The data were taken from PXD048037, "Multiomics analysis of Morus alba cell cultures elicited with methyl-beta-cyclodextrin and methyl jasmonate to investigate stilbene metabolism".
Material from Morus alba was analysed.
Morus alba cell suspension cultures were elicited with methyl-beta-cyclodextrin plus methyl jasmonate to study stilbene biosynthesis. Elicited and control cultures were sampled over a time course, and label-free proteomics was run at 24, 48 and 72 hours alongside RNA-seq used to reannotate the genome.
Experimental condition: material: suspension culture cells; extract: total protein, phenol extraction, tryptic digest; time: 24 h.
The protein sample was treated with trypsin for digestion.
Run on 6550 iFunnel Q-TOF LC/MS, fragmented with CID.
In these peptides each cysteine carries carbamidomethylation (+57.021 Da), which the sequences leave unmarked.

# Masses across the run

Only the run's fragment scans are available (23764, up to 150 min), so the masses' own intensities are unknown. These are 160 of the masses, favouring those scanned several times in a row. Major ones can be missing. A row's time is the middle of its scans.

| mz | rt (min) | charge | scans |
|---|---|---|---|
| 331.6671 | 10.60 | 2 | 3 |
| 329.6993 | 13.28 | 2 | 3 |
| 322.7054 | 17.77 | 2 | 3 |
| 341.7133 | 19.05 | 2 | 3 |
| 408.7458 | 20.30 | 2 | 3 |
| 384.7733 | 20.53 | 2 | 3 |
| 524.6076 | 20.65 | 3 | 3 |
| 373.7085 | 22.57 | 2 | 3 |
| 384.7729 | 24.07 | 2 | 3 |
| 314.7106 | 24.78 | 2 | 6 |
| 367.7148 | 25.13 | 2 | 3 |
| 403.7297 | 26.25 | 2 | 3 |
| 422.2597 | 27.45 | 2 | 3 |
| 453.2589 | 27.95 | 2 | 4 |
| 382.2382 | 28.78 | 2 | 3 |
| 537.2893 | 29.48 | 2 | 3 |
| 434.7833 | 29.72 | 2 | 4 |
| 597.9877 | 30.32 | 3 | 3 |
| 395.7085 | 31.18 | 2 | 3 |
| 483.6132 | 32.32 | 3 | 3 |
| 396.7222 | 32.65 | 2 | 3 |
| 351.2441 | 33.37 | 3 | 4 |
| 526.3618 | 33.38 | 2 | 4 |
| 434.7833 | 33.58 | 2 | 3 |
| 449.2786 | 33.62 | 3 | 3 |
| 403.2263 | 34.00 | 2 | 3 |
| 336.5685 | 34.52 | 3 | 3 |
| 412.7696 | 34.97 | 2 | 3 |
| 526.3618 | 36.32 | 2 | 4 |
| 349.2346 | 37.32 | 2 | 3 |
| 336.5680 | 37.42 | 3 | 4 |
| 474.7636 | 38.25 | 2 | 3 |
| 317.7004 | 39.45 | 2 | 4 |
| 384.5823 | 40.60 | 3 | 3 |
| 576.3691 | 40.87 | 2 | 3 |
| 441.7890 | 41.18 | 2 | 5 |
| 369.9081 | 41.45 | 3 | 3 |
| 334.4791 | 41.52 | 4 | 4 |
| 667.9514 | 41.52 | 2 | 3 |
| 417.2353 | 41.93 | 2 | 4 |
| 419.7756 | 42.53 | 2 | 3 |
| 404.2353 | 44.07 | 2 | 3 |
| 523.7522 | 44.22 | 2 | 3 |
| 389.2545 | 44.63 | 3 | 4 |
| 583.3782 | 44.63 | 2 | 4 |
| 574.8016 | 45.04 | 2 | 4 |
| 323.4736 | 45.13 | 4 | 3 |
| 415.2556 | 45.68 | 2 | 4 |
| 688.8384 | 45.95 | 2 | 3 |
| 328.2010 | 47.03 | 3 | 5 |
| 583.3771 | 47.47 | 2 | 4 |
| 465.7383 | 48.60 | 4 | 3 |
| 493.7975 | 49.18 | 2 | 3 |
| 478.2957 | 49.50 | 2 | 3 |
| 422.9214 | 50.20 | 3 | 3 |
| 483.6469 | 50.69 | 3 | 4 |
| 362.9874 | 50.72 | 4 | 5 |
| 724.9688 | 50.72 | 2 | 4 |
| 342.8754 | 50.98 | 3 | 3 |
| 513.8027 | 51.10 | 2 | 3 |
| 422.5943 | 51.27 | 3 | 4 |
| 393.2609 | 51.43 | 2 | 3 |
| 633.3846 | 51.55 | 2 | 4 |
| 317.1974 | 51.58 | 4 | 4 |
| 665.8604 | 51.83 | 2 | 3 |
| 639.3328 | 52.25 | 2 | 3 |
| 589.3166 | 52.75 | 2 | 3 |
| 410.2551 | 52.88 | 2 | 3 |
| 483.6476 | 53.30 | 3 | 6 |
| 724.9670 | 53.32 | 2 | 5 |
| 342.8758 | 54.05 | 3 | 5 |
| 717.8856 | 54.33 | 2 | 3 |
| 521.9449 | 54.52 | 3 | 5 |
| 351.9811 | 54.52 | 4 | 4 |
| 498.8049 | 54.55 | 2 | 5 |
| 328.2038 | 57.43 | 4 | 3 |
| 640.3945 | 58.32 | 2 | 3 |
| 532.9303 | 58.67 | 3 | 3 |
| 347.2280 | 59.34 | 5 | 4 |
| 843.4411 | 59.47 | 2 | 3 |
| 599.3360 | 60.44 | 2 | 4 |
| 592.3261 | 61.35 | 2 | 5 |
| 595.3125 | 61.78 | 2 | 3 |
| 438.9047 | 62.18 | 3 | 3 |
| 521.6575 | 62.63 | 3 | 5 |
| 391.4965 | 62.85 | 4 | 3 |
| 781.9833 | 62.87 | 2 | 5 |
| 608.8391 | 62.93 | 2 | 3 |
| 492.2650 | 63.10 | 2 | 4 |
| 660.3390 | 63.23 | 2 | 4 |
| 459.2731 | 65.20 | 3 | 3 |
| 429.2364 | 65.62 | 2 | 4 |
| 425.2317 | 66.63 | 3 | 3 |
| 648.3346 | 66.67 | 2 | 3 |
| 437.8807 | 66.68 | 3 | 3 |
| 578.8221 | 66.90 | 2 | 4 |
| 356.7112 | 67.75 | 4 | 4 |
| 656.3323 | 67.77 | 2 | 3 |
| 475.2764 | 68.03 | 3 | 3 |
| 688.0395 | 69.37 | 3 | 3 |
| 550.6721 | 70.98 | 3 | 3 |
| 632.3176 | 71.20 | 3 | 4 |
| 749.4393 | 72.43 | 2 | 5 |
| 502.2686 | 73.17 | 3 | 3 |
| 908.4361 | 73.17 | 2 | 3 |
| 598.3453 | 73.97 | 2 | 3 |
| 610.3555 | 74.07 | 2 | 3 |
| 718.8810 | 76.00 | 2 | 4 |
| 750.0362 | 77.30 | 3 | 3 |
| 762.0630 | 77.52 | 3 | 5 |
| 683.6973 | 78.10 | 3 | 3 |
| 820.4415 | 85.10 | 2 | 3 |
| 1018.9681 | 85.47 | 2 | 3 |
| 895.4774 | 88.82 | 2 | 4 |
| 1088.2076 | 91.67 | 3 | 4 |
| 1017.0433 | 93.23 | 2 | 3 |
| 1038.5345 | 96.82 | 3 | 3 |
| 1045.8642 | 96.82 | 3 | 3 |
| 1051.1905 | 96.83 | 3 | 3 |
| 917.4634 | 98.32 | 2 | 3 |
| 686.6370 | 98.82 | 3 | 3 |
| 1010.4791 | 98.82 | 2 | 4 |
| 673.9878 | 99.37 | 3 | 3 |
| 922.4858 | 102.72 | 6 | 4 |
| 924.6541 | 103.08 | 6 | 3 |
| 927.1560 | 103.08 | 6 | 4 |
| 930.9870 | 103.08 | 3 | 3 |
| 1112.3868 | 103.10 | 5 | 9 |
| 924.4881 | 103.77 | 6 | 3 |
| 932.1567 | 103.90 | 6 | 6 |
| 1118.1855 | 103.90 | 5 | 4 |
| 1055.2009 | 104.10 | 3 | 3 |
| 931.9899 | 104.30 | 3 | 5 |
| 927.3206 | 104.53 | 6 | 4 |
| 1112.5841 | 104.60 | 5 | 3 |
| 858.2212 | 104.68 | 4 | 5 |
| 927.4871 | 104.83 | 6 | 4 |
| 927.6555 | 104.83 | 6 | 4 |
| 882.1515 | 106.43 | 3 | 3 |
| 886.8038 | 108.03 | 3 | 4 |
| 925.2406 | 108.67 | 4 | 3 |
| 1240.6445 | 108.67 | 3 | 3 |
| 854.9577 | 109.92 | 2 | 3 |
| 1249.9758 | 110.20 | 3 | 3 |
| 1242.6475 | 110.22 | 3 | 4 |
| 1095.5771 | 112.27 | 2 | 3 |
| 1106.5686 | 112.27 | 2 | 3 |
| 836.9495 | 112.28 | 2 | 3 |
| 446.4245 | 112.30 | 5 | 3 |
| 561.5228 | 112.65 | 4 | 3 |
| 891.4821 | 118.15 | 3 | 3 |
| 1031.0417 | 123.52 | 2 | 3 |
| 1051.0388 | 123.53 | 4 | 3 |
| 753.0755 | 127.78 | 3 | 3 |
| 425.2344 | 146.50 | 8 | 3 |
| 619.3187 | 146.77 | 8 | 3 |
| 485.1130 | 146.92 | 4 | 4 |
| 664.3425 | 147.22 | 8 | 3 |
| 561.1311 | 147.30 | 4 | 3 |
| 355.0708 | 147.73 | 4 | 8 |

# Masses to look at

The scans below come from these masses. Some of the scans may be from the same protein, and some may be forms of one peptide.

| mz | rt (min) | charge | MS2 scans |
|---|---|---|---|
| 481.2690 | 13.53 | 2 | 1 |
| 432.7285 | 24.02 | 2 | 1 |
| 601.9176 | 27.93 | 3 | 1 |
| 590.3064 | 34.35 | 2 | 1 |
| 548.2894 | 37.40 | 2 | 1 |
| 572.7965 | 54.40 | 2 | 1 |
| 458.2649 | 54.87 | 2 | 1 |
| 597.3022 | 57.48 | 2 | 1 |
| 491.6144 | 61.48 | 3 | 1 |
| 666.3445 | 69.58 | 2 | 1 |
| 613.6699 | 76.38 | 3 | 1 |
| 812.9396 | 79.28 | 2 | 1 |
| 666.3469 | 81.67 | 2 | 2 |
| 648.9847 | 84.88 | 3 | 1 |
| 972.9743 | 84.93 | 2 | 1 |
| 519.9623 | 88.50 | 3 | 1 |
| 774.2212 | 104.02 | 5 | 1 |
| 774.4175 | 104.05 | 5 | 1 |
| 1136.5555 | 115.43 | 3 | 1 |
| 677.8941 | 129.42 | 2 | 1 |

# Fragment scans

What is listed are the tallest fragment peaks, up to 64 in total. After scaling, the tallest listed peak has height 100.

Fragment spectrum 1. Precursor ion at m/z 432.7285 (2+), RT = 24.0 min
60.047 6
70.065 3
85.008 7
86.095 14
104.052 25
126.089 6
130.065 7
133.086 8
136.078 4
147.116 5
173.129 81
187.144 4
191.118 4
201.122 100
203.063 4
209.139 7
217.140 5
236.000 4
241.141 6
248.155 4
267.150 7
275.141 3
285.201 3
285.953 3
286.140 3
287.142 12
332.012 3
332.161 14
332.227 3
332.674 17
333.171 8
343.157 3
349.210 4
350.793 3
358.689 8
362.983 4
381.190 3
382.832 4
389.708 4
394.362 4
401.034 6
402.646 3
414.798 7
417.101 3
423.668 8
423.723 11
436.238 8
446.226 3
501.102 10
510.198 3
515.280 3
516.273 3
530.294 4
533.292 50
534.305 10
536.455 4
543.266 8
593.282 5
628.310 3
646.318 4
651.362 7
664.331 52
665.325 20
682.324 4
Putative peptide: SLMPSTTK - probable, 90%
Source protein: Pectin acetylesterase (L484_021346, W9SIN9, Morus notabilis)
Fragment annotation:
60.047 6 unassigned
70.065 3 Imm-P
85.008 7 unassigned
86.095 14 Imm-L/I
104.052 25 Imm-M
126.089 6 unassigned
130.065 7 unassigned
133.086 8 unassigned
136.078 4 unassigned
147.116 5 unassigned
173.129 81 a2
187.144 4 unassigned
191.118 4 unassigned
201.122 100 b2
203.063 4 unassigned
209.139 7 unassigned
217.140 5 unassigned
236.000 4 unassigned
241.141 6 unassigned
248.155 4 unassigned
267.150 7 y5++
275.141 3 unassigned
285.201 3 unassigned
285.953 3 unassigned
286.140 3 PST internal
287.142 12 unassigned
332.012 3 unassigned
332.161 14 b3
332.227 3 unassigned
332.674 17 y6++
333.171 8 unassigned
343.157 3 unassigned
349.210 4 y3
350.793 3 unassigned
358.689 8 unassigned
362.983 4 unassigned
381.190 3 unassigned
382.832 4 unassigned
389.708 4 unassigned
394.362 4 unassigned
401.034 6 unassigned
402.646 3 unassigned
414.798 7 unassigned
417.101 3 unassigned
423.668 8 unassigned
423.723 11 p-H2O++
436.238 8 y4
446.226 3 unassigned
501.102 10 unassigned
510.198 3 unassigned
515.280 3 y5-H2O
516.273 3 y5-NH3
530.294 4 unassigned
533.292 50 y5
534.305 10 unassigned
536.455 4 unassigned
543.266 8 unassigned
593.282 5 unassigned
628.310 3 unassigned
646.318 4 y6-H2O
651.362 7 unassigned
664.331 52 y6
665.325 20 unassigned
682.324 4 unassigned

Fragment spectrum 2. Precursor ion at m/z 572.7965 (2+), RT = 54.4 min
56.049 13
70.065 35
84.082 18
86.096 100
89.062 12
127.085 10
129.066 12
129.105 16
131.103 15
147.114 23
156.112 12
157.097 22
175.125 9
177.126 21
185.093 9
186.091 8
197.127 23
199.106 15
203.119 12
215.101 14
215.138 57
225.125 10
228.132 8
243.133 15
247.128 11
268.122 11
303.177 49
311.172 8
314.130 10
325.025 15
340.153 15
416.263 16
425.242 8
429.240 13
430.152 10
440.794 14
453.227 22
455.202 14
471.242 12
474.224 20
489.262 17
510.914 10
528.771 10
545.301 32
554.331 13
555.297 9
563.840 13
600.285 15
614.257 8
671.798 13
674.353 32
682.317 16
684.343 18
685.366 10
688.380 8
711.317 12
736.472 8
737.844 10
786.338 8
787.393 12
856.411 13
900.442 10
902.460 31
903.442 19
Putative peptide: EIDLEELGAR - secure, 99%
Source protein: TP53RK-binding protein (L484_027533, W9SMK9, Morus notabilis)
Fragment annotation:
56.049 13 unassigned
70.065 35 unassigned
84.082 18 unassigned
86.096 100 Imm-L/I
89.062 12 unassigned
127.085 10 unassigned
129.066 12 unassigned
129.105 16 unassigned
131.103 15 unassigned
147.114 23 unassigned
156.112 12 unassigned
157.097 22 unassigned
175.125 9 unassigned
177.126 21 unassigned
185.093 9 unassigned
186.091 8 unassigned
197.127 23 unassigned
199.106 15 unassigned
203.119 12 unassigned
215.101 14 unassigned
215.138 57 a2
225.125 10 b2-H2O
228.132 8 unassigned
243.133 15 b2
247.128 11 unassigned
268.122 11 unassigned
303.177 49 y3
311.172 8 unassigned
314.130 10 unassigned
325.025 15 unassigned
340.153 15 b3-H2O
416.263 16 y4
425.242 8 unassigned
429.240 13 unassigned
430.152 10 unassigned
440.794 14 unassigned
453.227 22 b4-H2O
455.202 14 unassigned
471.242 12 b4
474.224 20 unassigned
489.262 17 unassigned
510.914 10 unassigned
528.771 10 unassigned
545.301 32 y5
554.331 13 unassigned
555.297 9 unassigned
563.840 13 unassigned
600.285 15 b5
614.257 8 unassigned
671.798 13 unassigned
674.353 32 y6
682.317 16 unassigned
684.343 18 unassigned
685.366 10 unassigned
688.380 8 unassigned
711.317 12 b6-H2O
736.472 8 unassigned
737.844 10 unassigned
786.338 8 unassigned
787.393 12 unassigned
856.411 13 unassigned
900.442 10 unassigned
902.460 31 y8
903.442 19 unassigned

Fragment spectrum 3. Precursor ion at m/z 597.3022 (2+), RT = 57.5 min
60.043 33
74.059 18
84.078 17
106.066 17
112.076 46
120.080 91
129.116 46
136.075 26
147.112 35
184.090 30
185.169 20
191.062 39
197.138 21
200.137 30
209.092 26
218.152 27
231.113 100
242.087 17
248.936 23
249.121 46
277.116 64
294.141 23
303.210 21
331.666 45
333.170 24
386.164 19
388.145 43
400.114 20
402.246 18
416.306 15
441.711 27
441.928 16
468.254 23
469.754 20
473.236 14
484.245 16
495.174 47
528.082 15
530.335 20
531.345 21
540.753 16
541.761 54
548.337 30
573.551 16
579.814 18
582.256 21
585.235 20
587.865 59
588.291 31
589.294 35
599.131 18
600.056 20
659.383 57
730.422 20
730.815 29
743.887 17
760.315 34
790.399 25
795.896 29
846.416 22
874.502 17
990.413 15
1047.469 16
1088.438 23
Putative peptide: (pyro)-QFEFENLRK - secure, 99%
Source protein: serine--tRNA ligase (L484_001167, W9RWJ2, Morus notabilis)
Fragment annotation:
60.043 33 unassigned
74.059 18 unassigned
84.078 17 unassigned
106.066 17 unassigned
112.076 46 unassigned
120.080 91 Imm-F
129.116 46 unassigned
136.075 26 unassigned
147.112 35 y1
184.090 30 unassigned
185.169 20 unassigned
191.062 39 unassigned
197.138 21 unassigned
200.137 30 unassigned
209.092 26 unassigned
218.152 27 unassigned
231.113 100 a2
242.087 17 unassigned
248.936 23 unassigned
249.121 46 unassigned
277.116 64 unassigned
294.141 23 unassigned
303.210 21 y2
331.666 45 unassigned
333.170 24 unassigned
386.164 19 unassigned
388.145 43 b3
400.114 20 unassigned
402.246 18 unassigned
416.306 15 y3
441.711 27 unassigned
441.928 16 unassigned
468.254 23 y7++
469.754 20 unassigned
473.236 14 unassigned
484.245 16 unassigned
495.174 47 unassigned
528.082 15 unassigned
530.335 20 y4
531.345 21 unassigned
540.753 16 unassigned
541.761 54 unassigned
548.337 30 unassigned
573.551 16 unassigned
579.814 18 unassigned
582.256 21 unassigned
585.235 20 unassigned
587.865 59 unassigned
588.291 31 p-H2O++
589.294 35 unassigned
599.131 18 unassigned
600.056 20 unassigned
659.383 57 y5
730.422 20 unassigned
730.815 29 unassigned
743.887 17 unassigned
760.315 34 unassigned
790.399 25 unassigned
795.896 29 unassigned
846.416 22 unassigned
874.502 17 unassigned
990.413 15 unassigned
1047.469 16 b8
1088.438 23 unassigned

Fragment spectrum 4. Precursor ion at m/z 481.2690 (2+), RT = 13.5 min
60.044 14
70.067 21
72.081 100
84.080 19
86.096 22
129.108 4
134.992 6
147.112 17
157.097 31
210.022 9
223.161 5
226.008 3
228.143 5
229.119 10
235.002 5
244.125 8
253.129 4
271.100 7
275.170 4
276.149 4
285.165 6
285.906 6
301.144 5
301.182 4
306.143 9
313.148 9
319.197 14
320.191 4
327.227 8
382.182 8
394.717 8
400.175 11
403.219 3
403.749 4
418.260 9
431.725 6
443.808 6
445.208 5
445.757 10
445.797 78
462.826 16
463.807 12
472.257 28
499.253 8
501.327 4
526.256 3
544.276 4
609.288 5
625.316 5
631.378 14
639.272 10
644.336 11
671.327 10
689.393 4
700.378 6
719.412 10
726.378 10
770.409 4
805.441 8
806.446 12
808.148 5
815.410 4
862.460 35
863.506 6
Putative peptide: VGSSNVVTAK - secure, 99%
Source protein: dihydrolipoyl dehydrogenase (L484_007729, W9QVW5, Morus notabilis)
Fragment annotation:
60.044 14 Imm-S
70.067 21 unassigned
72.081 100 Imm-V
84.080 19 Imm-K-NH3
86.096 22 unassigned
129.108 4 unassigned
134.992 6 unassigned
147.112 17 y1
157.097 31 b2
210.022 9 unassigned
223.161 5 unassigned
226.008 3 unassigned
228.143 5 unassigned
229.119 10 unassigned
235.002 5 unassigned
244.125 8 b3
253.129 4 unassigned
271.100 7 unassigned
275.170 4 unassigned
276.149 4 unassigned
285.165 6 unassigned
285.906 6 unassigned
301.144 5 unassigned
301.182 4 y3-H2O
306.143 9 unassigned
313.148 9 b4-H2O
319.197 14 y3
320.191 4 unassigned
327.227 8 unassigned
382.182 8 unassigned
394.717 8 y8-NH3++
400.175 11 unassigned
403.219 3 y8++
403.749 4 unassigned
418.260 9 y4
431.725 6 unassigned
443.808 6 unassigned
445.208 5 b5
445.757 10 unassigned
445.797 78 unassigned
462.826 16 unassigned
463.807 12 unassigned
472.257 28 p-H2O++
499.253 8 unassigned
501.327 4 unassigned
526.256 3 b6-H2O
544.276 4 b6
609.288 5 unassigned
625.316 5 unassigned
631.378 14 y6
639.272 10 unassigned
644.336 11 unassigned
671.327 10 unassigned
689.393 4 unassigned
700.378 6 unassigned
719.412 10 unassigned
726.378 10 b8-H2O
770.409 4 unassigned
805.441 8 y8
806.446 12 unassigned
808.148 5 unassigned
815.410 4 b9
862.460 35 y9
863.506 6 unassigned

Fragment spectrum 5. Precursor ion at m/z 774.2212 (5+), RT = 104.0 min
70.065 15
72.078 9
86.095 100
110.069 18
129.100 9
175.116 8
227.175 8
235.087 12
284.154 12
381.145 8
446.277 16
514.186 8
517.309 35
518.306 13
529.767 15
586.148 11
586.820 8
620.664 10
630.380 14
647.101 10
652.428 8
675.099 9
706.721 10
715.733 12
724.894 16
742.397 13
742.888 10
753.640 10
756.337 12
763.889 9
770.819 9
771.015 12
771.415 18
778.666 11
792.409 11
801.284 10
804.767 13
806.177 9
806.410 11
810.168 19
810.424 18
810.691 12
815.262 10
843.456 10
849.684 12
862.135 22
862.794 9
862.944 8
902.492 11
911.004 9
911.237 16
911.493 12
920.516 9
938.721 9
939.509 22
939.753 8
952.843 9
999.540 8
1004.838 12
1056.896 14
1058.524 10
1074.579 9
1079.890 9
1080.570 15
Putative peptide: LIYRPDNGEILGVHIFGLHAADLIHEASNAIALGTR - probable, 90%
Source protein: dihydrolipoyl dehydrogenase (L484_007729, W9QVW5, Morus notabilis)
Fragment annotation:
70.065 15 Imm-P
72.078 9 Imm-V
86.095 100 Imm-L/I
110.069 18 Imm-H
129.100 9 unassigned
175.116 8 y1
227.175 8 b2
235.087 12 unassigned
284.154 12 unassigned
381.145 8 unassigned
446.277 16 y4
514.186 8 unassigned
517.309 35 y5
518.306 13 unassigned
529.767 15 b9++
586.148 11 unassigned
586.820 8 unassigned
620.664 10 y18+++
630.380 14 unassigned
647.101 10 unassigned
652.428 8 unassigned
675.099 9 unassigned
706.721 10 unassigned
715.733 12 b19+++
724.894 16 y14-NH3++
742.397 13 unassigned
742.888 10 unassigned
753.640 10 unassigned
756.337 12 unassigned
763.889 9 unassigned
770.819 9 p-NH3^5
771.015 12 p-NH3^5 iso1
771.415 18 unassigned
778.666 11 unassigned
792.409 11 unassigned
801.284 10 unassigned
804.767 13 unassigned
806.177 9 unassigned
806.410 11 unassigned
810.168 19 unassigned
810.424 18 unassigned
810.691 12 unassigned
815.262 10 unassigned
843.456 10 unassigned
849.684 12 unassigned
862.135 22 unassigned
862.794 9 unassigned
862.944 8 unassigned
902.492 11 y9
911.004 9 b16-NH3++
911.237 16 unassigned
911.493 12 unassigned
920.516 9 unassigned
938.721 9 unassigned
939.509 22 b17-NH3++
939.753 8 unassigned
952.843 9 unassigned
999.540 8 unassigned
1004.838 12 unassigned
1056.896 14 unassigned
1058.524 10 b9
1074.579 9 unassigned
1079.890 9 b30+++
1080.570 15 y21-NH3++

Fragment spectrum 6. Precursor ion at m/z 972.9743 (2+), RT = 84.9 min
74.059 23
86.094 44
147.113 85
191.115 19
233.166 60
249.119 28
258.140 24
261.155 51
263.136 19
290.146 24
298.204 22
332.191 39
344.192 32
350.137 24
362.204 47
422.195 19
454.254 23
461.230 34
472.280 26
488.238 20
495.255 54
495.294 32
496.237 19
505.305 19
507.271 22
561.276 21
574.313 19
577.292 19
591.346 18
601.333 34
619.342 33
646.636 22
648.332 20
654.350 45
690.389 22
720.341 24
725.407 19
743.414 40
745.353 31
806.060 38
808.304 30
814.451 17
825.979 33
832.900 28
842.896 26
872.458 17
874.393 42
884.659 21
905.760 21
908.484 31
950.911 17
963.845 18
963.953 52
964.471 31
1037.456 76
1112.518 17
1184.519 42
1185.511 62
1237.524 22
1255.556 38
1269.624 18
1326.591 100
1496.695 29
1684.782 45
Putative peptide: LFTSGIAAFYESYYANK - secure, 99%
Source protein: monodehydroascorbate reductase (NADH) (L484_013778, W9QI51, Morus notabilis)
Fragment annotation:
74.059 23 Imm-T
86.094 44 Imm-L/I
147.113 85 y1
191.115 19 unassigned
233.166 60 a2
249.119 28 unassigned
258.140 24 unassigned
261.155 51 b2
263.136 19 unassigned
290.146 24 AAF internal
298.204 22 unassigned
332.191 39 y3
344.192 32 b3-H2O
350.137 24 unassigned
362.204 47 b3
422.195 19 unassigned
454.254 23 unassigned
461.230 34 unassigned
472.280 26 unassigned
488.238 20 unassigned
495.255 54 y4
495.294 32 unassigned
496.237 19 unassigned
505.305 19 unassigned
507.271 22 unassigned
561.276 21 unassigned
574.313 19 unassigned
577.292 19 unassigned
591.346 18 a6
601.333 34 b6-H2O
619.342 33 b6
646.636 22 unassigned
648.332 20 unassigned
654.350 45 unassigned
690.389 22 b7
720.341 24 y12++
725.407 19 unassigned
743.414 40 b8-H2O
745.353 31 y6
806.060 38 unassigned
808.304 30 unassigned
814.451 17 unassigned
825.979 33 unassigned
832.900 28 unassigned
842.896 26 y15++
872.458 17 unassigned
874.393 42 y7
884.659 21 unassigned
905.760 21 unassigned
908.484 31 b9
950.911 17 unassigned
963.845 18 unassigned
963.953 52 p-H2O++
964.471 31 unassigned
1037.456 76 y8
1112.518 17 unassigned
1184.519 42 y9
1185.511 62 unassigned
1237.524 22 unassigned
1255.556 38 y10
1269.624 18 b12-H2O
1326.591 100 y11
1496.695 29 y13
1684.782 45 b15

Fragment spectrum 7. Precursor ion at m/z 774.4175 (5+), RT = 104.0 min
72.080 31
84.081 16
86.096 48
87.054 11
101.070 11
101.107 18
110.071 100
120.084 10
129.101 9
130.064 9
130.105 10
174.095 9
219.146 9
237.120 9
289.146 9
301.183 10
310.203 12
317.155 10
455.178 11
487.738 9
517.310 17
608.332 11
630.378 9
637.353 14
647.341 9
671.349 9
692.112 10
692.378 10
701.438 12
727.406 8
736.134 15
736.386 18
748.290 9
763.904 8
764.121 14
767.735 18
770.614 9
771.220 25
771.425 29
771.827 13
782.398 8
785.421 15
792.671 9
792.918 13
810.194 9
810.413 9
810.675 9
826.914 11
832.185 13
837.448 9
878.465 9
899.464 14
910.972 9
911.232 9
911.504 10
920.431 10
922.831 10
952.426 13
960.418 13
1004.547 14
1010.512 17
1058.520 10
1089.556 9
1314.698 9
Putative peptide: LIYRPDNGEILGVHIFGLHAADLIHEASN(deam)AIALGTR - uncertain, 50%
Source protein: dihydrolipoyl dehydrogenase (L484_007729, W9QVW5, Morus notabilis), if the peptide is right
Fragment annotation:
72.080 31 Imm-V
84.081 16 unassigned
86.096 48 Imm-L/I
87.054 11 Imm-N
101.070 11 unassigned
101.107 18 unassigned
110.071 100 Imm-H
120.084 10 unassigned
129.101 9 unassigned
130.064 9 unassigned
130.105 10 unassigned
174.095 9 unassigned
219.146 9 unassigned
237.120 9 unassigned
289.146 9 unassigned
301.183 10 unassigned
310.203 12 unassigned
317.155 10 unassigned
455.178 11 unassigned
487.738 9 unassigned
517.310 17 y5
608.332 11 unassigned
630.378 9 y6
637.353 14 unassigned
647.341 9 unassigned
671.349 9 b12++
692.112 10 unassigned
692.378 10 unassigned
701.438 12 y7
727.406 8 unassigned
736.134 15 unassigned
736.386 18 unassigned
748.290 9 unassigned
763.904 8 unassigned
764.121 14 unassigned
767.735 18 unassigned
770.614 9 unassigned
771.220 25 unassigned
771.425 29 unassigned
771.827 13 unassigned
782.398 8 y15-H2O++
785.421 15 unassigned
792.671 9 unassigned
792.918 13 unassigned
810.194 9 unassigned
810.413 9 unassigned
810.675 9 unassigned
826.914 11 y16++
832.185 13 unassigned
837.448 9 b15-NH3++
878.465 9 unassigned
899.464 14 unassigned
910.972 9 b16-NH3++
911.232 9 unassigned
911.504 10 unassigned
920.431 10 unassigned
922.831 10 unassigned
952.426 13 unassigned
960.418 13 unassigned
1004.547 14 b18++
1010.512 17 unassigned
1058.520 10 b9
1089.556 9 y21++
1314.698 9 b24++

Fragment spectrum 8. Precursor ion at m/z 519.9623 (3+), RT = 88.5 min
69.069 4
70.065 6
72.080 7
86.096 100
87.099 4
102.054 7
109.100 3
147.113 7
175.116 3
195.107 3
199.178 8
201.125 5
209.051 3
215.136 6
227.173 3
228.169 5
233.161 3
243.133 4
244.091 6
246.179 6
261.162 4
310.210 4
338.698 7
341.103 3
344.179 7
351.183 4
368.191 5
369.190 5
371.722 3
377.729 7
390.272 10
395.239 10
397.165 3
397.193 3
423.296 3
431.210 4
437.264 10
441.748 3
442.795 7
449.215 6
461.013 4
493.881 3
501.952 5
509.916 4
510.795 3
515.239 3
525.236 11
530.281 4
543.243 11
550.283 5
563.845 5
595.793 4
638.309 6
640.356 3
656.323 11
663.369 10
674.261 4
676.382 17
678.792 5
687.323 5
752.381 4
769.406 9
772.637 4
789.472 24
Putative peptide: ENGIELILSTEIVK - secure, 99%
Source protein: monodehydroascorbate reductase (NADH) (L484_013778, W9QI51, Morus notabilis)
Fragment annotation:
69.069 4 unassigned
70.065 6 unassigned
72.080 7 Imm-V
86.096 100 Imm-L/I
87.099 4 Imm-L/I iso1
102.054 7 a1
109.100 3 unassigned
147.113 7 y1
175.116 3 unassigned
195.107 3 unassigned
199.178 8 LI-CO internal
201.125 5 LS internal
209.051 3 unassigned
215.136 6 unassigned
227.173 3 LI internal
228.169 5 y2-H2O
233.161 3 unassigned
243.133 4 IE internal
244.091 6 b2
246.179 6 y2
261.162 4 unassigned
310.210 4 unassigned
338.698 7 y6++
341.103 3 unassigned
344.179 7 TEI internal
351.183 4 unassigned
368.191 5 unassigned
369.190 5 unassigned
371.722 3 unassigned
377.729 7 unassigned
390.272 10 unassigned
395.239 10 y7++
397.165 3 b4-NH3
397.193 3 unassigned
423.296 3 unassigned
431.210 4 LSTE internal
437.264 10 unassigned
441.748 3 unassigned
442.795 7 unassigned
449.215 6 unassigned
461.013 4 unassigned
493.881 3 unassigned
501.952 5 unassigned
509.916 4 unassigned
510.795 3 unassigned
515.239 3 unassigned
525.236 11 b5-H2O
530.281 4 unassigned
543.243 11 b5
550.283 5 unassigned
563.845 5 y10-H2O++
595.793 4 unassigned
638.309 6 b6-H2O
640.356 3 unassigned
656.323 11 b6
663.369 10 unassigned
674.261 4 unassigned
676.382 17 y6
678.792 5 unassigned
687.323 5 unassigned
752.381 4 b7-NH3
769.406 9 b7
772.637 4 unassigned
789.472 24 y7

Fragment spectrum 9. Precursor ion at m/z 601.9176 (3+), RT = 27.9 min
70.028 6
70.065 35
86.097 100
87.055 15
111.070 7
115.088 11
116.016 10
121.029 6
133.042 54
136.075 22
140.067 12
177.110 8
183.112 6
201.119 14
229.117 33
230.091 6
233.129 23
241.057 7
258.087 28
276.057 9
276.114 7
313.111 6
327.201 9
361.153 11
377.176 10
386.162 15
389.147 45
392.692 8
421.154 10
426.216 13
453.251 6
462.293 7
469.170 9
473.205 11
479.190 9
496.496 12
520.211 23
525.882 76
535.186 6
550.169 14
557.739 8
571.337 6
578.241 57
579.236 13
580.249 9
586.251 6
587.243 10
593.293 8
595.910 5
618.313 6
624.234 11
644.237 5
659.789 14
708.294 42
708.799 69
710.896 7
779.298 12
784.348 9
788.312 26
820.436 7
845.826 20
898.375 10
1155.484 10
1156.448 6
Putative peptide: IDCPYPCNPTCHNR - secure, 99%
Source protein: Pectin acetylesterase (L484_021346, W9SIN9, Morus notabilis)
Fragment annotation:
70.028 6 unassigned
70.065 35 Imm-P
86.097 100 Imm-L/I
87.055 15 Imm-N
111.070 7 unassigned
115.088 11 unassigned
116.016 10 unassigned
121.029 6 unassigned
133.042 54 Imm-C(cam)
136.075 22 Imm-Y
140.067 12 unassigned
177.110 8 unassigned
183.112 6 unassigned
201.119 14 unassigned
229.117 33 b2
230.091 6 unassigned
233.129 23 unassigned
241.057 7 unassigned
258.087 28 CP internal
276.057 9 unassigned
276.114 7 unassigned
313.111 6 unassigned
327.201 9 unassigned
361.153 11 a3
377.176 10 unassigned
386.162 15 unassigned
389.147 45 b3
392.692 8 unassigned
421.154 10 CPY internal
426.216 13 y3
453.251 6 unassigned
462.293 7 unassigned
469.170 9 unassigned
473.205 11 unassigned
479.190 9 unassigned
496.496 12 unassigned
520.211 23 unassigned
525.882 76 unassigned
535.186 6 unassigned
550.169 14 unassigned
557.739 8 unassigned
571.337 6 unassigned
578.241 57 y9++
579.236 13 unassigned
580.249 9 unassigned
586.251 6 y4
587.243 10 unassigned
593.293 8 unassigned
595.910 5 p-H2O+++
618.313 6 unassigned
624.234 11 unassigned
644.237 5 unassigned
659.789 14 unassigned
708.294 42 y11++
708.799 69 y11++ iso1
710.896 7 unassigned
779.298 12 unassigned
784.348 9 y6
788.312 26 y12++
820.436 7 unassigned
845.826 20 y13++
898.375 10 unassigned
1155.484 10 unassigned
1156.448 6 unassigned

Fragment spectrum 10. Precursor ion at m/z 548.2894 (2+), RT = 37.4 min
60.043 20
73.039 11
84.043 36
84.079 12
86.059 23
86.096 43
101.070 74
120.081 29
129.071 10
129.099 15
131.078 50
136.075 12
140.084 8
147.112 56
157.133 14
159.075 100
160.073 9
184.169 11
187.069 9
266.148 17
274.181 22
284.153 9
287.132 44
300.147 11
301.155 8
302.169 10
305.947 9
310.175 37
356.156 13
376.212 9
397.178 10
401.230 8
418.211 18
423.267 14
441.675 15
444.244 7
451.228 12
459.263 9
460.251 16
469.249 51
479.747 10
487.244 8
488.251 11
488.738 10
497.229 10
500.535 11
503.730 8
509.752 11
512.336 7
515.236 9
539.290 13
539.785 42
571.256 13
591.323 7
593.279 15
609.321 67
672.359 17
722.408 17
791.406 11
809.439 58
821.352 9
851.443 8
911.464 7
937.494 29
Putative peptide: SAQSLGELYK - secure, 99%
Source protein: phosphopyruvate hydratase (L484_004312, W9SEQ1, Morus notabilis)
Fragment annotation:
60.043 20 a1
73.039 11 unassigned
84.043 36 Imm-E-H2O
84.079 12 unassigned
86.059 23 unassigned
86.096 43 Imm-L/I
101.070 74 Imm-Q
120.081 29 unassigned
129.071 10 unassigned
129.099 15 unassigned
131.078 50 a2
136.075 12 Imm-Y
140.084 8 unassigned
147.112 56 y1
157.133 14 unassigned
159.075 100 b2
160.073 9 unassigned
184.169 11 unassigned
187.069 9 GE internal
266.148 17 unassigned
274.181 22 unassigned
284.153 9 unassigned
287.132 44 b3
300.147 11 unassigned
301.155 8 unassigned
302.169 10 unassigned
305.947 9 unassigned
310.175 37 y2
356.156 13 b4-H2O
376.212 9 unassigned
397.178 10 unassigned
401.230 8 unassigned
418.211 18 unassigned
423.267 14 y3
441.675 15 unassigned
444.244 7 unassigned
451.228 12 unassigned
459.263 9 unassigned
460.251 16 y8-H2O++
469.249 51 y8++
479.747 10 unassigned
487.244 8 b5
488.251 11 unassigned
488.738 10 unassigned
497.229 10 unassigned
500.535 11 unassigned
503.730 8 unassigned
509.752 11 unassigned
512.336 7 unassigned
515.236 9 unassigned
539.290 13 p-H2O++
539.785 42 unassigned
571.256 13 unassigned
591.323 7 y5-H2O
593.279 15 unassigned
609.321 67 y5
672.359 17 unassigned
722.408 17 y6
791.406 11 unassigned
809.439 58 y7
821.352 9 unassigned
851.443 8 unassigned
911.464 7 unassigned
937.494 29 y8

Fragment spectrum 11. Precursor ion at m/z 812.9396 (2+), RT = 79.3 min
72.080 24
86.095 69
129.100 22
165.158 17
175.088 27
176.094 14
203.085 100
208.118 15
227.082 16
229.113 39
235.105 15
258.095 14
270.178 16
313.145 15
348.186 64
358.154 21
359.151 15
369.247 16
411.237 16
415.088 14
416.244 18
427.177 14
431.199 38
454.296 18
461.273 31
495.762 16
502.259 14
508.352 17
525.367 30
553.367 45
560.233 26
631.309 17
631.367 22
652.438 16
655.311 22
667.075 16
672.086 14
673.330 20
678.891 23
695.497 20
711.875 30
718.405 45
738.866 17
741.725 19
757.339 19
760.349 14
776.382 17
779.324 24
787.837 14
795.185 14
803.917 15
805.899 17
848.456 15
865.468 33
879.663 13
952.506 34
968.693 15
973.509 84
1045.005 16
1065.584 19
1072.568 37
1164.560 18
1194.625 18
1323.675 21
Putative peptide: AMVKELSFSGILSNK with an M+1 precursor - probable, 90%
Source protein: Pectin acetylesterase (L484_021346, W9SIN9, Morus notabilis)
Fragment annotation:
72.080 24 Imm-V
86.095 69 Imm-L/I
129.100 22 y1-H2O
165.158 17 unassigned
175.088 27 a2
176.094 14 unassigned
203.085 100 b2
208.118 15 unassigned
227.082 16 unassigned
229.113 39 unassigned
235.105 15 unassigned
258.095 14 unassigned
270.178 16 unassigned
313.145 15 unassigned
348.186 64 y3
358.154 21 unassigned
359.151 15 unassigned
369.247 16 unassigned
411.237 16 unassigned
415.088 14 unassigned
416.244 18 unassigned
427.177 14 unassigned
431.199 38 unassigned
454.296 18 unassigned
461.273 31 y4
495.762 16 unassigned
502.259 14 unassigned
508.352 17 unassigned
525.367 30 unassigned
553.367 45 unassigned
560.233 26 unassigned
631.309 17 unassigned
631.367 22 y6
652.438 16 unassigned
655.311 22 unassigned
667.075 16 unassigned
672.086 14 unassigned
673.330 20 unassigned
678.891 23 unassigned
695.497 20 unassigned
711.875 30 unassigned
718.405 45 y7
738.866 17 unassigned
741.725 19 unassigned
757.339 19 unassigned
760.349 14 unassigned
776.382 17 unassigned
779.324 24 unassigned
787.837 14 unassigned
795.185 14 unassigned
803.917 15 p-NH3++
805.899 17 unassigned
848.456 15 y8-NH3
865.468 33 y8
879.663 13 unassigned
952.506 34 y9
968.693 15 unassigned
973.509 84 unassigned
1045.005 16 unassigned
1065.584 19 y10
1072.568 37 unassigned
1164.560 18 unassigned
1194.625 18 y11
1323.675 21 unassigned

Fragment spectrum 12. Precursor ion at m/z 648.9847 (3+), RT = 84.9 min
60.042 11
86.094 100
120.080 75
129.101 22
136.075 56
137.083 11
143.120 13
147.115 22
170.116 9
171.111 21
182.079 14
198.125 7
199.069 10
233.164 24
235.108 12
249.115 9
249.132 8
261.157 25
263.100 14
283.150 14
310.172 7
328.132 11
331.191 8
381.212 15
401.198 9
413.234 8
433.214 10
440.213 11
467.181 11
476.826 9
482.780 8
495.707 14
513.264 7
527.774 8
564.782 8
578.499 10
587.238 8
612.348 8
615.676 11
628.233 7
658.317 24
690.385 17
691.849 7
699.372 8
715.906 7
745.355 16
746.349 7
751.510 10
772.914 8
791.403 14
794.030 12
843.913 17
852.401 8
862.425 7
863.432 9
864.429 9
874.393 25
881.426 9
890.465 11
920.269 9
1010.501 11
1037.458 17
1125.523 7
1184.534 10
The same neutral mass as scan 6, at another charge and at about the same time. The peaks in common include scan 6's b2, b7, y1, y6, y7, y8 and y9.
Putative peptide: LFTSGIAAFYESYYANK - secure, 99%
Source protein: monodehydroascorbate reductase (NADH) (L484_013778, W9QI51, Morus notabilis)
Fragment annotation:
60.042 11 unassigned
86.094 100 Imm-L/I
120.080 75 Imm-F
129.101 22 y1-H2O
136.075 56 Imm-Y
137.083 11 unassigned
143.120 13 unassigned
147.115 22 y1
170.116 9 unassigned
171.111 21 unassigned
182.079 14 unassigned
198.125 7 unassigned
199.069 10 unassigned
233.164 24 a2
235.108 12 YA internal
249.115 9 unassigned
249.132 8 unassigned
261.157 25 b2
263.100 14 unassigned
283.150 14 unassigned
310.172 7 unassigned
328.132 11 unassigned
331.191 8 unassigned
381.212 15 unassigned
401.198 9 unassigned
413.234 8 unassigned
433.214 10 unassigned
440.213 11 unassigned
467.181 11 unassigned
476.826 9 unassigned
482.780 8 unassigned
495.707 14 unassigned
513.264 7 unassigned
527.774 8 unassigned
564.782 8 unassigned
578.499 10 unassigned
587.238 8 unassigned
612.348 8 unassigned
615.676 11 unassigned
628.233 7 unassigned
658.317 24 y5
690.385 17 b7
691.849 7 unassigned
699.372 8 unassigned
715.906 7 unassigned
745.355 16 y6
746.349 7 unassigned
751.510 10 unassigned
772.914 8 unassigned
791.403 14 unassigned
794.030 12 unassigned
843.913 17 unassigned
852.401 8 unassigned
862.425 7 unassigned
863.432 9 unassigned
864.429 9 unassigned
874.393 25 y7
881.426 9 unassigned
890.465 11 b9-H2O
920.269 9 unassigned
1010.501 11 unassigned
1037.458 17 y8
1125.523 7 unassigned
1184.534 10 y9

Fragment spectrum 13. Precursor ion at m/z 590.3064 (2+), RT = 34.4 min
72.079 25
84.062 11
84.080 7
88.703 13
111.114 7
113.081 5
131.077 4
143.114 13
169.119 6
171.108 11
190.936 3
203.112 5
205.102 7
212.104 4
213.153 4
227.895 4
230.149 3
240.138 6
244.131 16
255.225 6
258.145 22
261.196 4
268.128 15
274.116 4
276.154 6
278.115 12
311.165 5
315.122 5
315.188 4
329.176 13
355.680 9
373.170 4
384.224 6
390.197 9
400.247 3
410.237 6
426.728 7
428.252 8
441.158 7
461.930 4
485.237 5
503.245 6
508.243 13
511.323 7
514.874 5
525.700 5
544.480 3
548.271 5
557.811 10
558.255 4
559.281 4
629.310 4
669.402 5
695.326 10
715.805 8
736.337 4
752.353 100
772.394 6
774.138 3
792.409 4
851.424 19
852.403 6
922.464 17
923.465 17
Putative peptide: GTVAVGFSANEK - secure, 99%
Source protein: monodehydroascorbate reductase (NADH) (L484_013778, W9QI51, Morus notabilis)
Fragment annotation:
72.079 25 Imm-V
84.062 11 unassigned
84.080 7 Imm-K-NH3
88.703 13 unassigned
111.114 7 unassigned
113.081 5 unassigned
131.077 4 unassigned
143.114 13 unassigned
169.119 6 unassigned
171.108 11 unassigned
190.936 3 unassigned
203.112 5 unassigned
205.102 7 unassigned
212.104 4 unassigned
213.153 4 unassigned
227.895 4 unassigned
230.149 3 a3
240.138 6 b3-H2O
244.131 16 unassigned
255.225 6 unassigned
258.145 22 b3
261.196 4 unassigned
268.128 15 unassigned
274.116 4 unassigned
276.154 6 y2
278.115 12 unassigned
311.165 5 unassigned
315.122 5 unassigned
315.188 4 unassigned
329.176 13 b4
355.680 9 unassigned
373.170 4 y3-NH3
384.224 6 unassigned
390.197 9 y3
400.247 3 unassigned
410.237 6 b5-H2O
426.728 7 unassigned
428.252 8 b5
441.158 7 unassigned
461.930 4 unassigned
485.237 5 unassigned
503.245 6 unassigned
508.243 13 unassigned
511.323 7 unassigned
514.874 5 unassigned
525.700 5 unassigned
544.480 3 unassigned
548.271 5 y5
557.811 10 unassigned
558.255 4 unassigned
559.281 4 unassigned
629.310 4 unassigned
669.402 5 unassigned
695.326 10 y6
715.805 8 unassigned
736.337 4 unassigned
752.353 100 y7
772.394 6 b9-H2O
774.138 3 unassigned
792.409 4 unassigned
851.424 19 y8
852.403 6 unassigned
922.464 17 y9
923.465 17 y9 iso1

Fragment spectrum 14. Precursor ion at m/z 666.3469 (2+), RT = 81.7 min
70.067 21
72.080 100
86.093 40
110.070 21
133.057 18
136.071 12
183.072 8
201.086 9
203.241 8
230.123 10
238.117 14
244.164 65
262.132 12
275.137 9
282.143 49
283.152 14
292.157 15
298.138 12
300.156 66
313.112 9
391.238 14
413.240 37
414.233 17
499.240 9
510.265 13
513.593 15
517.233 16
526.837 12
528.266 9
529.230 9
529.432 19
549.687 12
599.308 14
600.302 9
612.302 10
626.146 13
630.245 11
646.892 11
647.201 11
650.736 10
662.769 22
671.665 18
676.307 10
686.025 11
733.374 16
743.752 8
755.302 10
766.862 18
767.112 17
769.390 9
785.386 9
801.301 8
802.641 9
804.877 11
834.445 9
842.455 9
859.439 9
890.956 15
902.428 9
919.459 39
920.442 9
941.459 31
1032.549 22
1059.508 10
Putative peptide: none found

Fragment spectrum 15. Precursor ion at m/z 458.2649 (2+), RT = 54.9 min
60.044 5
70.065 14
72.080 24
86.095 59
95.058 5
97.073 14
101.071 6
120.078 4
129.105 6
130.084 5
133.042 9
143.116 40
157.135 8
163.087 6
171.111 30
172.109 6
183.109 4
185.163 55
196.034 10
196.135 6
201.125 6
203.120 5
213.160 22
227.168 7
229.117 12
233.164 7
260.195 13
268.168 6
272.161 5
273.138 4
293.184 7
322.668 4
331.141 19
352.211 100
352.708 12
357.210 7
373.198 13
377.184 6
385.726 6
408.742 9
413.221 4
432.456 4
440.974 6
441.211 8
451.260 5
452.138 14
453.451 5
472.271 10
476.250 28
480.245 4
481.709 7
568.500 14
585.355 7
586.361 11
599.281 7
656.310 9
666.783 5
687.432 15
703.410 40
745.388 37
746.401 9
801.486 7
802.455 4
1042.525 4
Putative peptide: none found

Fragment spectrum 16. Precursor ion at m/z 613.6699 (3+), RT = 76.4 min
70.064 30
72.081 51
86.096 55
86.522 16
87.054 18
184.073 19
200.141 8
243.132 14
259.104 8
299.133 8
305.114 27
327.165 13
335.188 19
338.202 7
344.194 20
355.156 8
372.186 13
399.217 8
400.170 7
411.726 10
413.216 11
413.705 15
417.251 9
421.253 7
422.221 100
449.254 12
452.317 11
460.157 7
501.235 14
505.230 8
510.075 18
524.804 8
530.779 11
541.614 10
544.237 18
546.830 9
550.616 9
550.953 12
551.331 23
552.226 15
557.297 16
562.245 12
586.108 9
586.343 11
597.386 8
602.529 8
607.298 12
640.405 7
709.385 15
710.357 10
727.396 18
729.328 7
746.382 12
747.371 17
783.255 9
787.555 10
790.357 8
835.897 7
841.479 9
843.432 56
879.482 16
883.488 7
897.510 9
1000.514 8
Putative peptide: GSNIELILGVPNSELQR - probable, 90%
Source protein: glucan endo-1,3-beta-D-glucosidase (V5XWU1, Morus alba)
Fragment annotation:
70.064 30 Imm-P
72.081 51 Imm-V
86.096 55 Imm-L/I
86.522 16 unassigned
87.054 18 unassigned
184.073 19 unassigned
200.141 8 unassigned
243.132 14 IE internal
259.104 8 b3
299.133 8 PNS internal
305.114 27 unassigned
327.165 13 unassigned
335.188 19 unassigned
338.202 7 unassigned
344.194 20 a4
355.156 8 b4-NH3
372.186 13 b4
399.217 8 unassigned
400.170 7 unassigned
411.726 10 unassigned
413.216 11 y7-H2O++
413.705 15 y7-NH3++
417.251 9 unassigned
421.253 7 unassigned
422.221 100 y7++
449.254 12 unassigned
452.317 11 unassigned
460.157 7 unassigned
501.235 14 b5
505.230 8 unassigned
510.075 18 unassigned
524.804 8 unassigned
530.779 11 unassigned
541.614 10 unassigned
544.237 18 unassigned
546.830 9 unassigned
550.616 9 unassigned
550.953 12 unassigned
551.331 23 unassigned
552.226 15 unassigned
557.297 16 unassigned
562.245 12 unassigned
586.108 9 unassigned
586.343 11 unassigned
597.386 8 unassigned
602.529 8 unassigned
607.298 12 unassigned
640.405 7 unassigned
709.385 15 b7-H2O
710.357 10 unassigned
727.396 18 b7
729.328 7 unassigned
746.382 12 y6
747.371 17 unassigned
783.255 9 unassigned
787.555 10 unassigned
790.357 8 unassigned
835.897 7 unassigned
841.479 9 unassigned
843.432 56 y7
879.482 16 b9-H2O
883.488 7 unassigned
897.510 9 b9
1000.514 8 unassigned

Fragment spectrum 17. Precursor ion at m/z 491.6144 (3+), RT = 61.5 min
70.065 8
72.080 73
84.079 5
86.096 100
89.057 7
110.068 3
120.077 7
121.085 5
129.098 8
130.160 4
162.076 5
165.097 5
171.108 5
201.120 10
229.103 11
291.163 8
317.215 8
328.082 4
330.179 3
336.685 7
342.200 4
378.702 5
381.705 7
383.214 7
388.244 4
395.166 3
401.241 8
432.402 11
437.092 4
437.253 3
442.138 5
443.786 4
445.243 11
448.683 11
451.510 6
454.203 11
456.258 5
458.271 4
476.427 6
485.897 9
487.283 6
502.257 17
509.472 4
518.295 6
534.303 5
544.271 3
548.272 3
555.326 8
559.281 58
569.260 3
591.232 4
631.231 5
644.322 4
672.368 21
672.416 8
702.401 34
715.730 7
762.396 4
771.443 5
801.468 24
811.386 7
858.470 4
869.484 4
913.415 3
Putative peptide: unidentified

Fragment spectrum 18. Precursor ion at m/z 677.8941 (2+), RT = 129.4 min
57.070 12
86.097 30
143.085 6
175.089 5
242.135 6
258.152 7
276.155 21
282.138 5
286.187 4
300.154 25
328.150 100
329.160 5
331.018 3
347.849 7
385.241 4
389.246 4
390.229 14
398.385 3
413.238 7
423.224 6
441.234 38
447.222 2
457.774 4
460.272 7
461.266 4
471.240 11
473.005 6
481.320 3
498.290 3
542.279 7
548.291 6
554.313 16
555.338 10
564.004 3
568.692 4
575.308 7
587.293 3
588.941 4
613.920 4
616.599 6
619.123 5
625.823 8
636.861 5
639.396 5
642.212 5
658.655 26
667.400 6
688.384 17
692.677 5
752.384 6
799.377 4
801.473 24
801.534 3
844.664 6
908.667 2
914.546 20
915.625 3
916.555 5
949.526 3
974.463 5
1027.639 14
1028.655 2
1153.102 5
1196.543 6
Putative peptide: (fo)-EGLILLIDAIEK - probable, 90%
Source protein: phosphopyruvate hydratase (L484_004312, W9SEQ1, Morus notabilis)
Fragment annotation:
57.070 12 unassigned
86.097 30 Imm-L/I
143.085 6 unassigned
175.089 5 unassigned
242.135 6 unassigned
258.152 7 unassigned
276.155 21 y2
282.138 5 unassigned
286.187 4 unassigned
300.154 25 a3
328.150 100 b3
329.160 5 unassigned
331.018 3 unassigned
347.849 7 unassigned
385.241 4 unassigned
389.246 4 y3
390.229 14 unassigned
398.385 3 unassigned
413.238 7 a4
423.224 6 b4-H2O
441.234 38 b4
447.222 2 unassigned
457.774 4 y8++
460.272 7 y4
461.266 4 unassigned
471.240 11 unassigned
473.005 6 unassigned
481.320 3 unassigned
498.290 3 unassigned
542.279 7 unassigned
548.291 6 unassigned
554.313 16 b5
555.338 10 unassigned
564.004 3 unassigned
568.692 4 unassigned
575.308 7 y5
587.293 3 unassigned
588.941 4 unassigned
613.920 4 unassigned
616.599 6 unassigned
619.123 5 unassigned
625.823 8 unassigned
636.861 5 unassigned
639.396 5 unassigned
642.212 5 unassigned
658.655 26 unassigned
667.400 6 b6
688.384 17 y6
692.677 5 unassigned
752.384 6 unassigned
799.377 4 unassigned
801.473 24 y7
801.534 3 unassigned
844.664 6 unassigned
908.667 2 unassigned
914.546 20 y8
915.625 3 unassigned
916.555 5 unassigned
949.526 3 unassigned
974.463 5 unassigned
1027.639 14 y9
1028.655 2 unassigned
1153.102 5 unassigned
1196.543 6 unassigned

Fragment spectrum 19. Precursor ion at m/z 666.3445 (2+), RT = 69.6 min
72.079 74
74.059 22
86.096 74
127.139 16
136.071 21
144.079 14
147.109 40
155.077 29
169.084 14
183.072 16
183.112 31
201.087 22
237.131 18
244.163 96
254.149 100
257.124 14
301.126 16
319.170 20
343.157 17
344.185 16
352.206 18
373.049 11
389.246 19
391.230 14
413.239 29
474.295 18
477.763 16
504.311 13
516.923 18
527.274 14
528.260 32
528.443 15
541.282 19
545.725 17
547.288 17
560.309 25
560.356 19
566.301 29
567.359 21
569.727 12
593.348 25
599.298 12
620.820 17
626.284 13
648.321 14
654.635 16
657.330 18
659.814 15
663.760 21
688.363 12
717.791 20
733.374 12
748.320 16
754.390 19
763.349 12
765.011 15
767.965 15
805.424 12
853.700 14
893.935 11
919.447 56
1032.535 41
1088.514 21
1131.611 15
Putative peptide: no confident match

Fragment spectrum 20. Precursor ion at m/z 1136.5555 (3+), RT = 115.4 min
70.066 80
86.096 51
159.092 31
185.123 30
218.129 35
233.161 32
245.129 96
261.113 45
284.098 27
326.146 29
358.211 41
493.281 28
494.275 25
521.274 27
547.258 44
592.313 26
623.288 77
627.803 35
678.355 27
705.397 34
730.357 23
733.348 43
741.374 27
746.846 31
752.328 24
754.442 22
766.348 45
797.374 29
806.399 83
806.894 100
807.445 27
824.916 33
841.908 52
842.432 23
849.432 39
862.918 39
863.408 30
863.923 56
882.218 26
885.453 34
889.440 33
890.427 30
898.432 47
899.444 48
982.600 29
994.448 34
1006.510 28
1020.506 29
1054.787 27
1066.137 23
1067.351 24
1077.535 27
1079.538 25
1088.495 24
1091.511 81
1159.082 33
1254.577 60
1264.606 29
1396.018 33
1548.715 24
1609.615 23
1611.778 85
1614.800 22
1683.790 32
Putative peptide: TGWDTPIHVDAASGGFIAPFLYPELEWDFR - probable, 90%
Source protein: Glutamate decarboxylase (L484_007798, W9REF8, Morus notabilis)
Fragment annotation:
70.066 80 Imm-P
86.096 51 Imm-L/I
159.092 31 Imm-W
185.123 30 unassigned
218.129 35 unassigned
233.161 32 unassigned
245.129 96 unassigned
261.113 45 unassigned
284.098 27 unassigned
326.146 29 unassigned
358.211 41 PFL internal
493.281 28 unassigned
494.275 25 unassigned
521.274 27 PFLY internal
547.258 44 unassigned
592.313 26 unassigned
623.288 77 y4
627.803 35 y9++
678.355 27 unassigned
705.397 34 unassigned
730.357 23 unassigned
733.348 43 b15++
741.374 27 unassigned
746.846 31 unassigned
752.328 24 y5
754.442 22 unassigned
766.348 45 unassigned
797.374 29 unassigned
806.399 83 y12++
806.894 100 y12++ iso1
807.445 27 unassigned
824.916 33 unassigned
841.908 52 y13++
842.432 23 unassigned
849.432 39 unassigned
862.918 39 unassigned
863.408 30 b17++
863.923 56 unassigned
882.218 26 unassigned
885.453 34 unassigned
889.440 33 y14-H2O++
890.427 30 b8-H2O
898.432 47 unassigned
899.444 48 unassigned
982.600 29 unassigned
994.448 34 y7
1006.510 28 unassigned
1020.506 29 y17-NH3++
1054.787 27 unassigned
1066.137 23 unassigned
1067.351 24 unassigned
1077.535 27 b21++
1079.538 25 unassigned
1088.495 24 unassigned
1091.511 81 y8
1159.082 33 b22++
1254.577 60 y9
1264.606 29 b12
1396.018 33 unassigned
1548.715 24 unassigned
1609.615 23 unassigned
1611.778 85 y12
1614.800 22 unassigned
1683.790 32 unassigned

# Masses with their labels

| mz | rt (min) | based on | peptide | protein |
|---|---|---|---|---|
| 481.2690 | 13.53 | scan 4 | VGSSNVVTAK | dihydrolipoyl dehydrogenase (W9QVW5) |
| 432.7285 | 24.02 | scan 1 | SLMPSTTK | Pectin acetylesterase (W9SIN9) |
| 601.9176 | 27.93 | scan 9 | IDCPYPCNPTCHNR | Pectin acetylesterase (W9SIN9) |
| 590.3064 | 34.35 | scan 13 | GTVAVGFSANEK | monodehydroascorbate reductase (NADH) (W9QI51) |
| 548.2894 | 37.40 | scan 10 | SAQSLGELYK | phosphopyruvate hydratase (W9SEQ1) |
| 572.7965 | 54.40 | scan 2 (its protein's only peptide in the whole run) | EIDLEELGAR | TP53RK-binding protein (W9SMK9) (rests on one peptide) |
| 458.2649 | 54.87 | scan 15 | unassigned | - |
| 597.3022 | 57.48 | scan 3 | (pyro)-QFEFENLRK | serine--tRNA ligase (W9RWJ2) |
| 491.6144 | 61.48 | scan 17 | unassigned | - |
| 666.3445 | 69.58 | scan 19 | unassigned | - |
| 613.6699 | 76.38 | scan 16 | GSNIELILGVPNSELQR | glucan endo-1,3-beta-D-glucosidase (V5XWU1) |
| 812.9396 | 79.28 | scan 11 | AMVKELSFSGILSNK with an M+1 precursor | Pectin acetylesterase (W9SIN9) |
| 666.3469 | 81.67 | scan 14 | unassigned | - |
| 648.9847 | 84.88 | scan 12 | LFTSGIAAFYESYYANK | monodehydroascorbate reductase (NADH) (W9QI51) |
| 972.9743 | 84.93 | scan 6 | LFTSGIAAFYESYYANK | monodehydroascorbate reductase (NADH) (W9QI51) |
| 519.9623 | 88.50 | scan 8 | ENGIELILSTEIVK | monodehydroascorbate reductase (NADH) (W9QI51) |
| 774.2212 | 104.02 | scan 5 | LIYRPDNGEILGVHIFGLHAADLIHEASNAIALGTR | dihydrolipoyl dehydrogenase (W9QVW5) |
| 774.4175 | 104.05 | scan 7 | LIYRPDNGEILGVHIFGLHAADLIHEASN(deam)AIALGTR (uncertain) | dihydrolipoyl dehydrogenase (W9QVW5), if the peptide is right |
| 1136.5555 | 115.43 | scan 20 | TGWDTPIHVDAASGGFIAPFLYPELEWDFR | Glutamate decarboxylase (W9REF8) |
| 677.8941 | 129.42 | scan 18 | (fo)-EGLILLIDAIEK | phosphopyruvate hydratase (W9SEQ1) |

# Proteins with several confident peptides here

- Scans 1, 9 and 11: 3 peptides of Pectin acetylesterase (L484_021346, W9SIN9, Morus notabilis). These scans cover residues 80-94, 177-184 and 364-377 of its 386 residues.
- Scans 4 and 5: 2 peptides of dihydrolipoyl dehydrogenase (L484_007729, W9QVW5, Morus notabilis). These scans cover residues 206-215 and 490-525 of its 566 residues. Scan 7 may belong here too.
- Scans 6, 8, 12 and 13: 3 peptides of monodehydroascorbate reductase (NADH) (L484_013778, W9QI51, Morus notabilis). These scans cover residues 84-97, 202-218 and 225-236 of its 462 residues.
- Scans 10 and 18: 2 peptides of phosphopyruvate hydratase (L484_004312, W9SEQ1, Morus notabilis). These scans cover residues 283-294 and 335-344 of its 538 residues.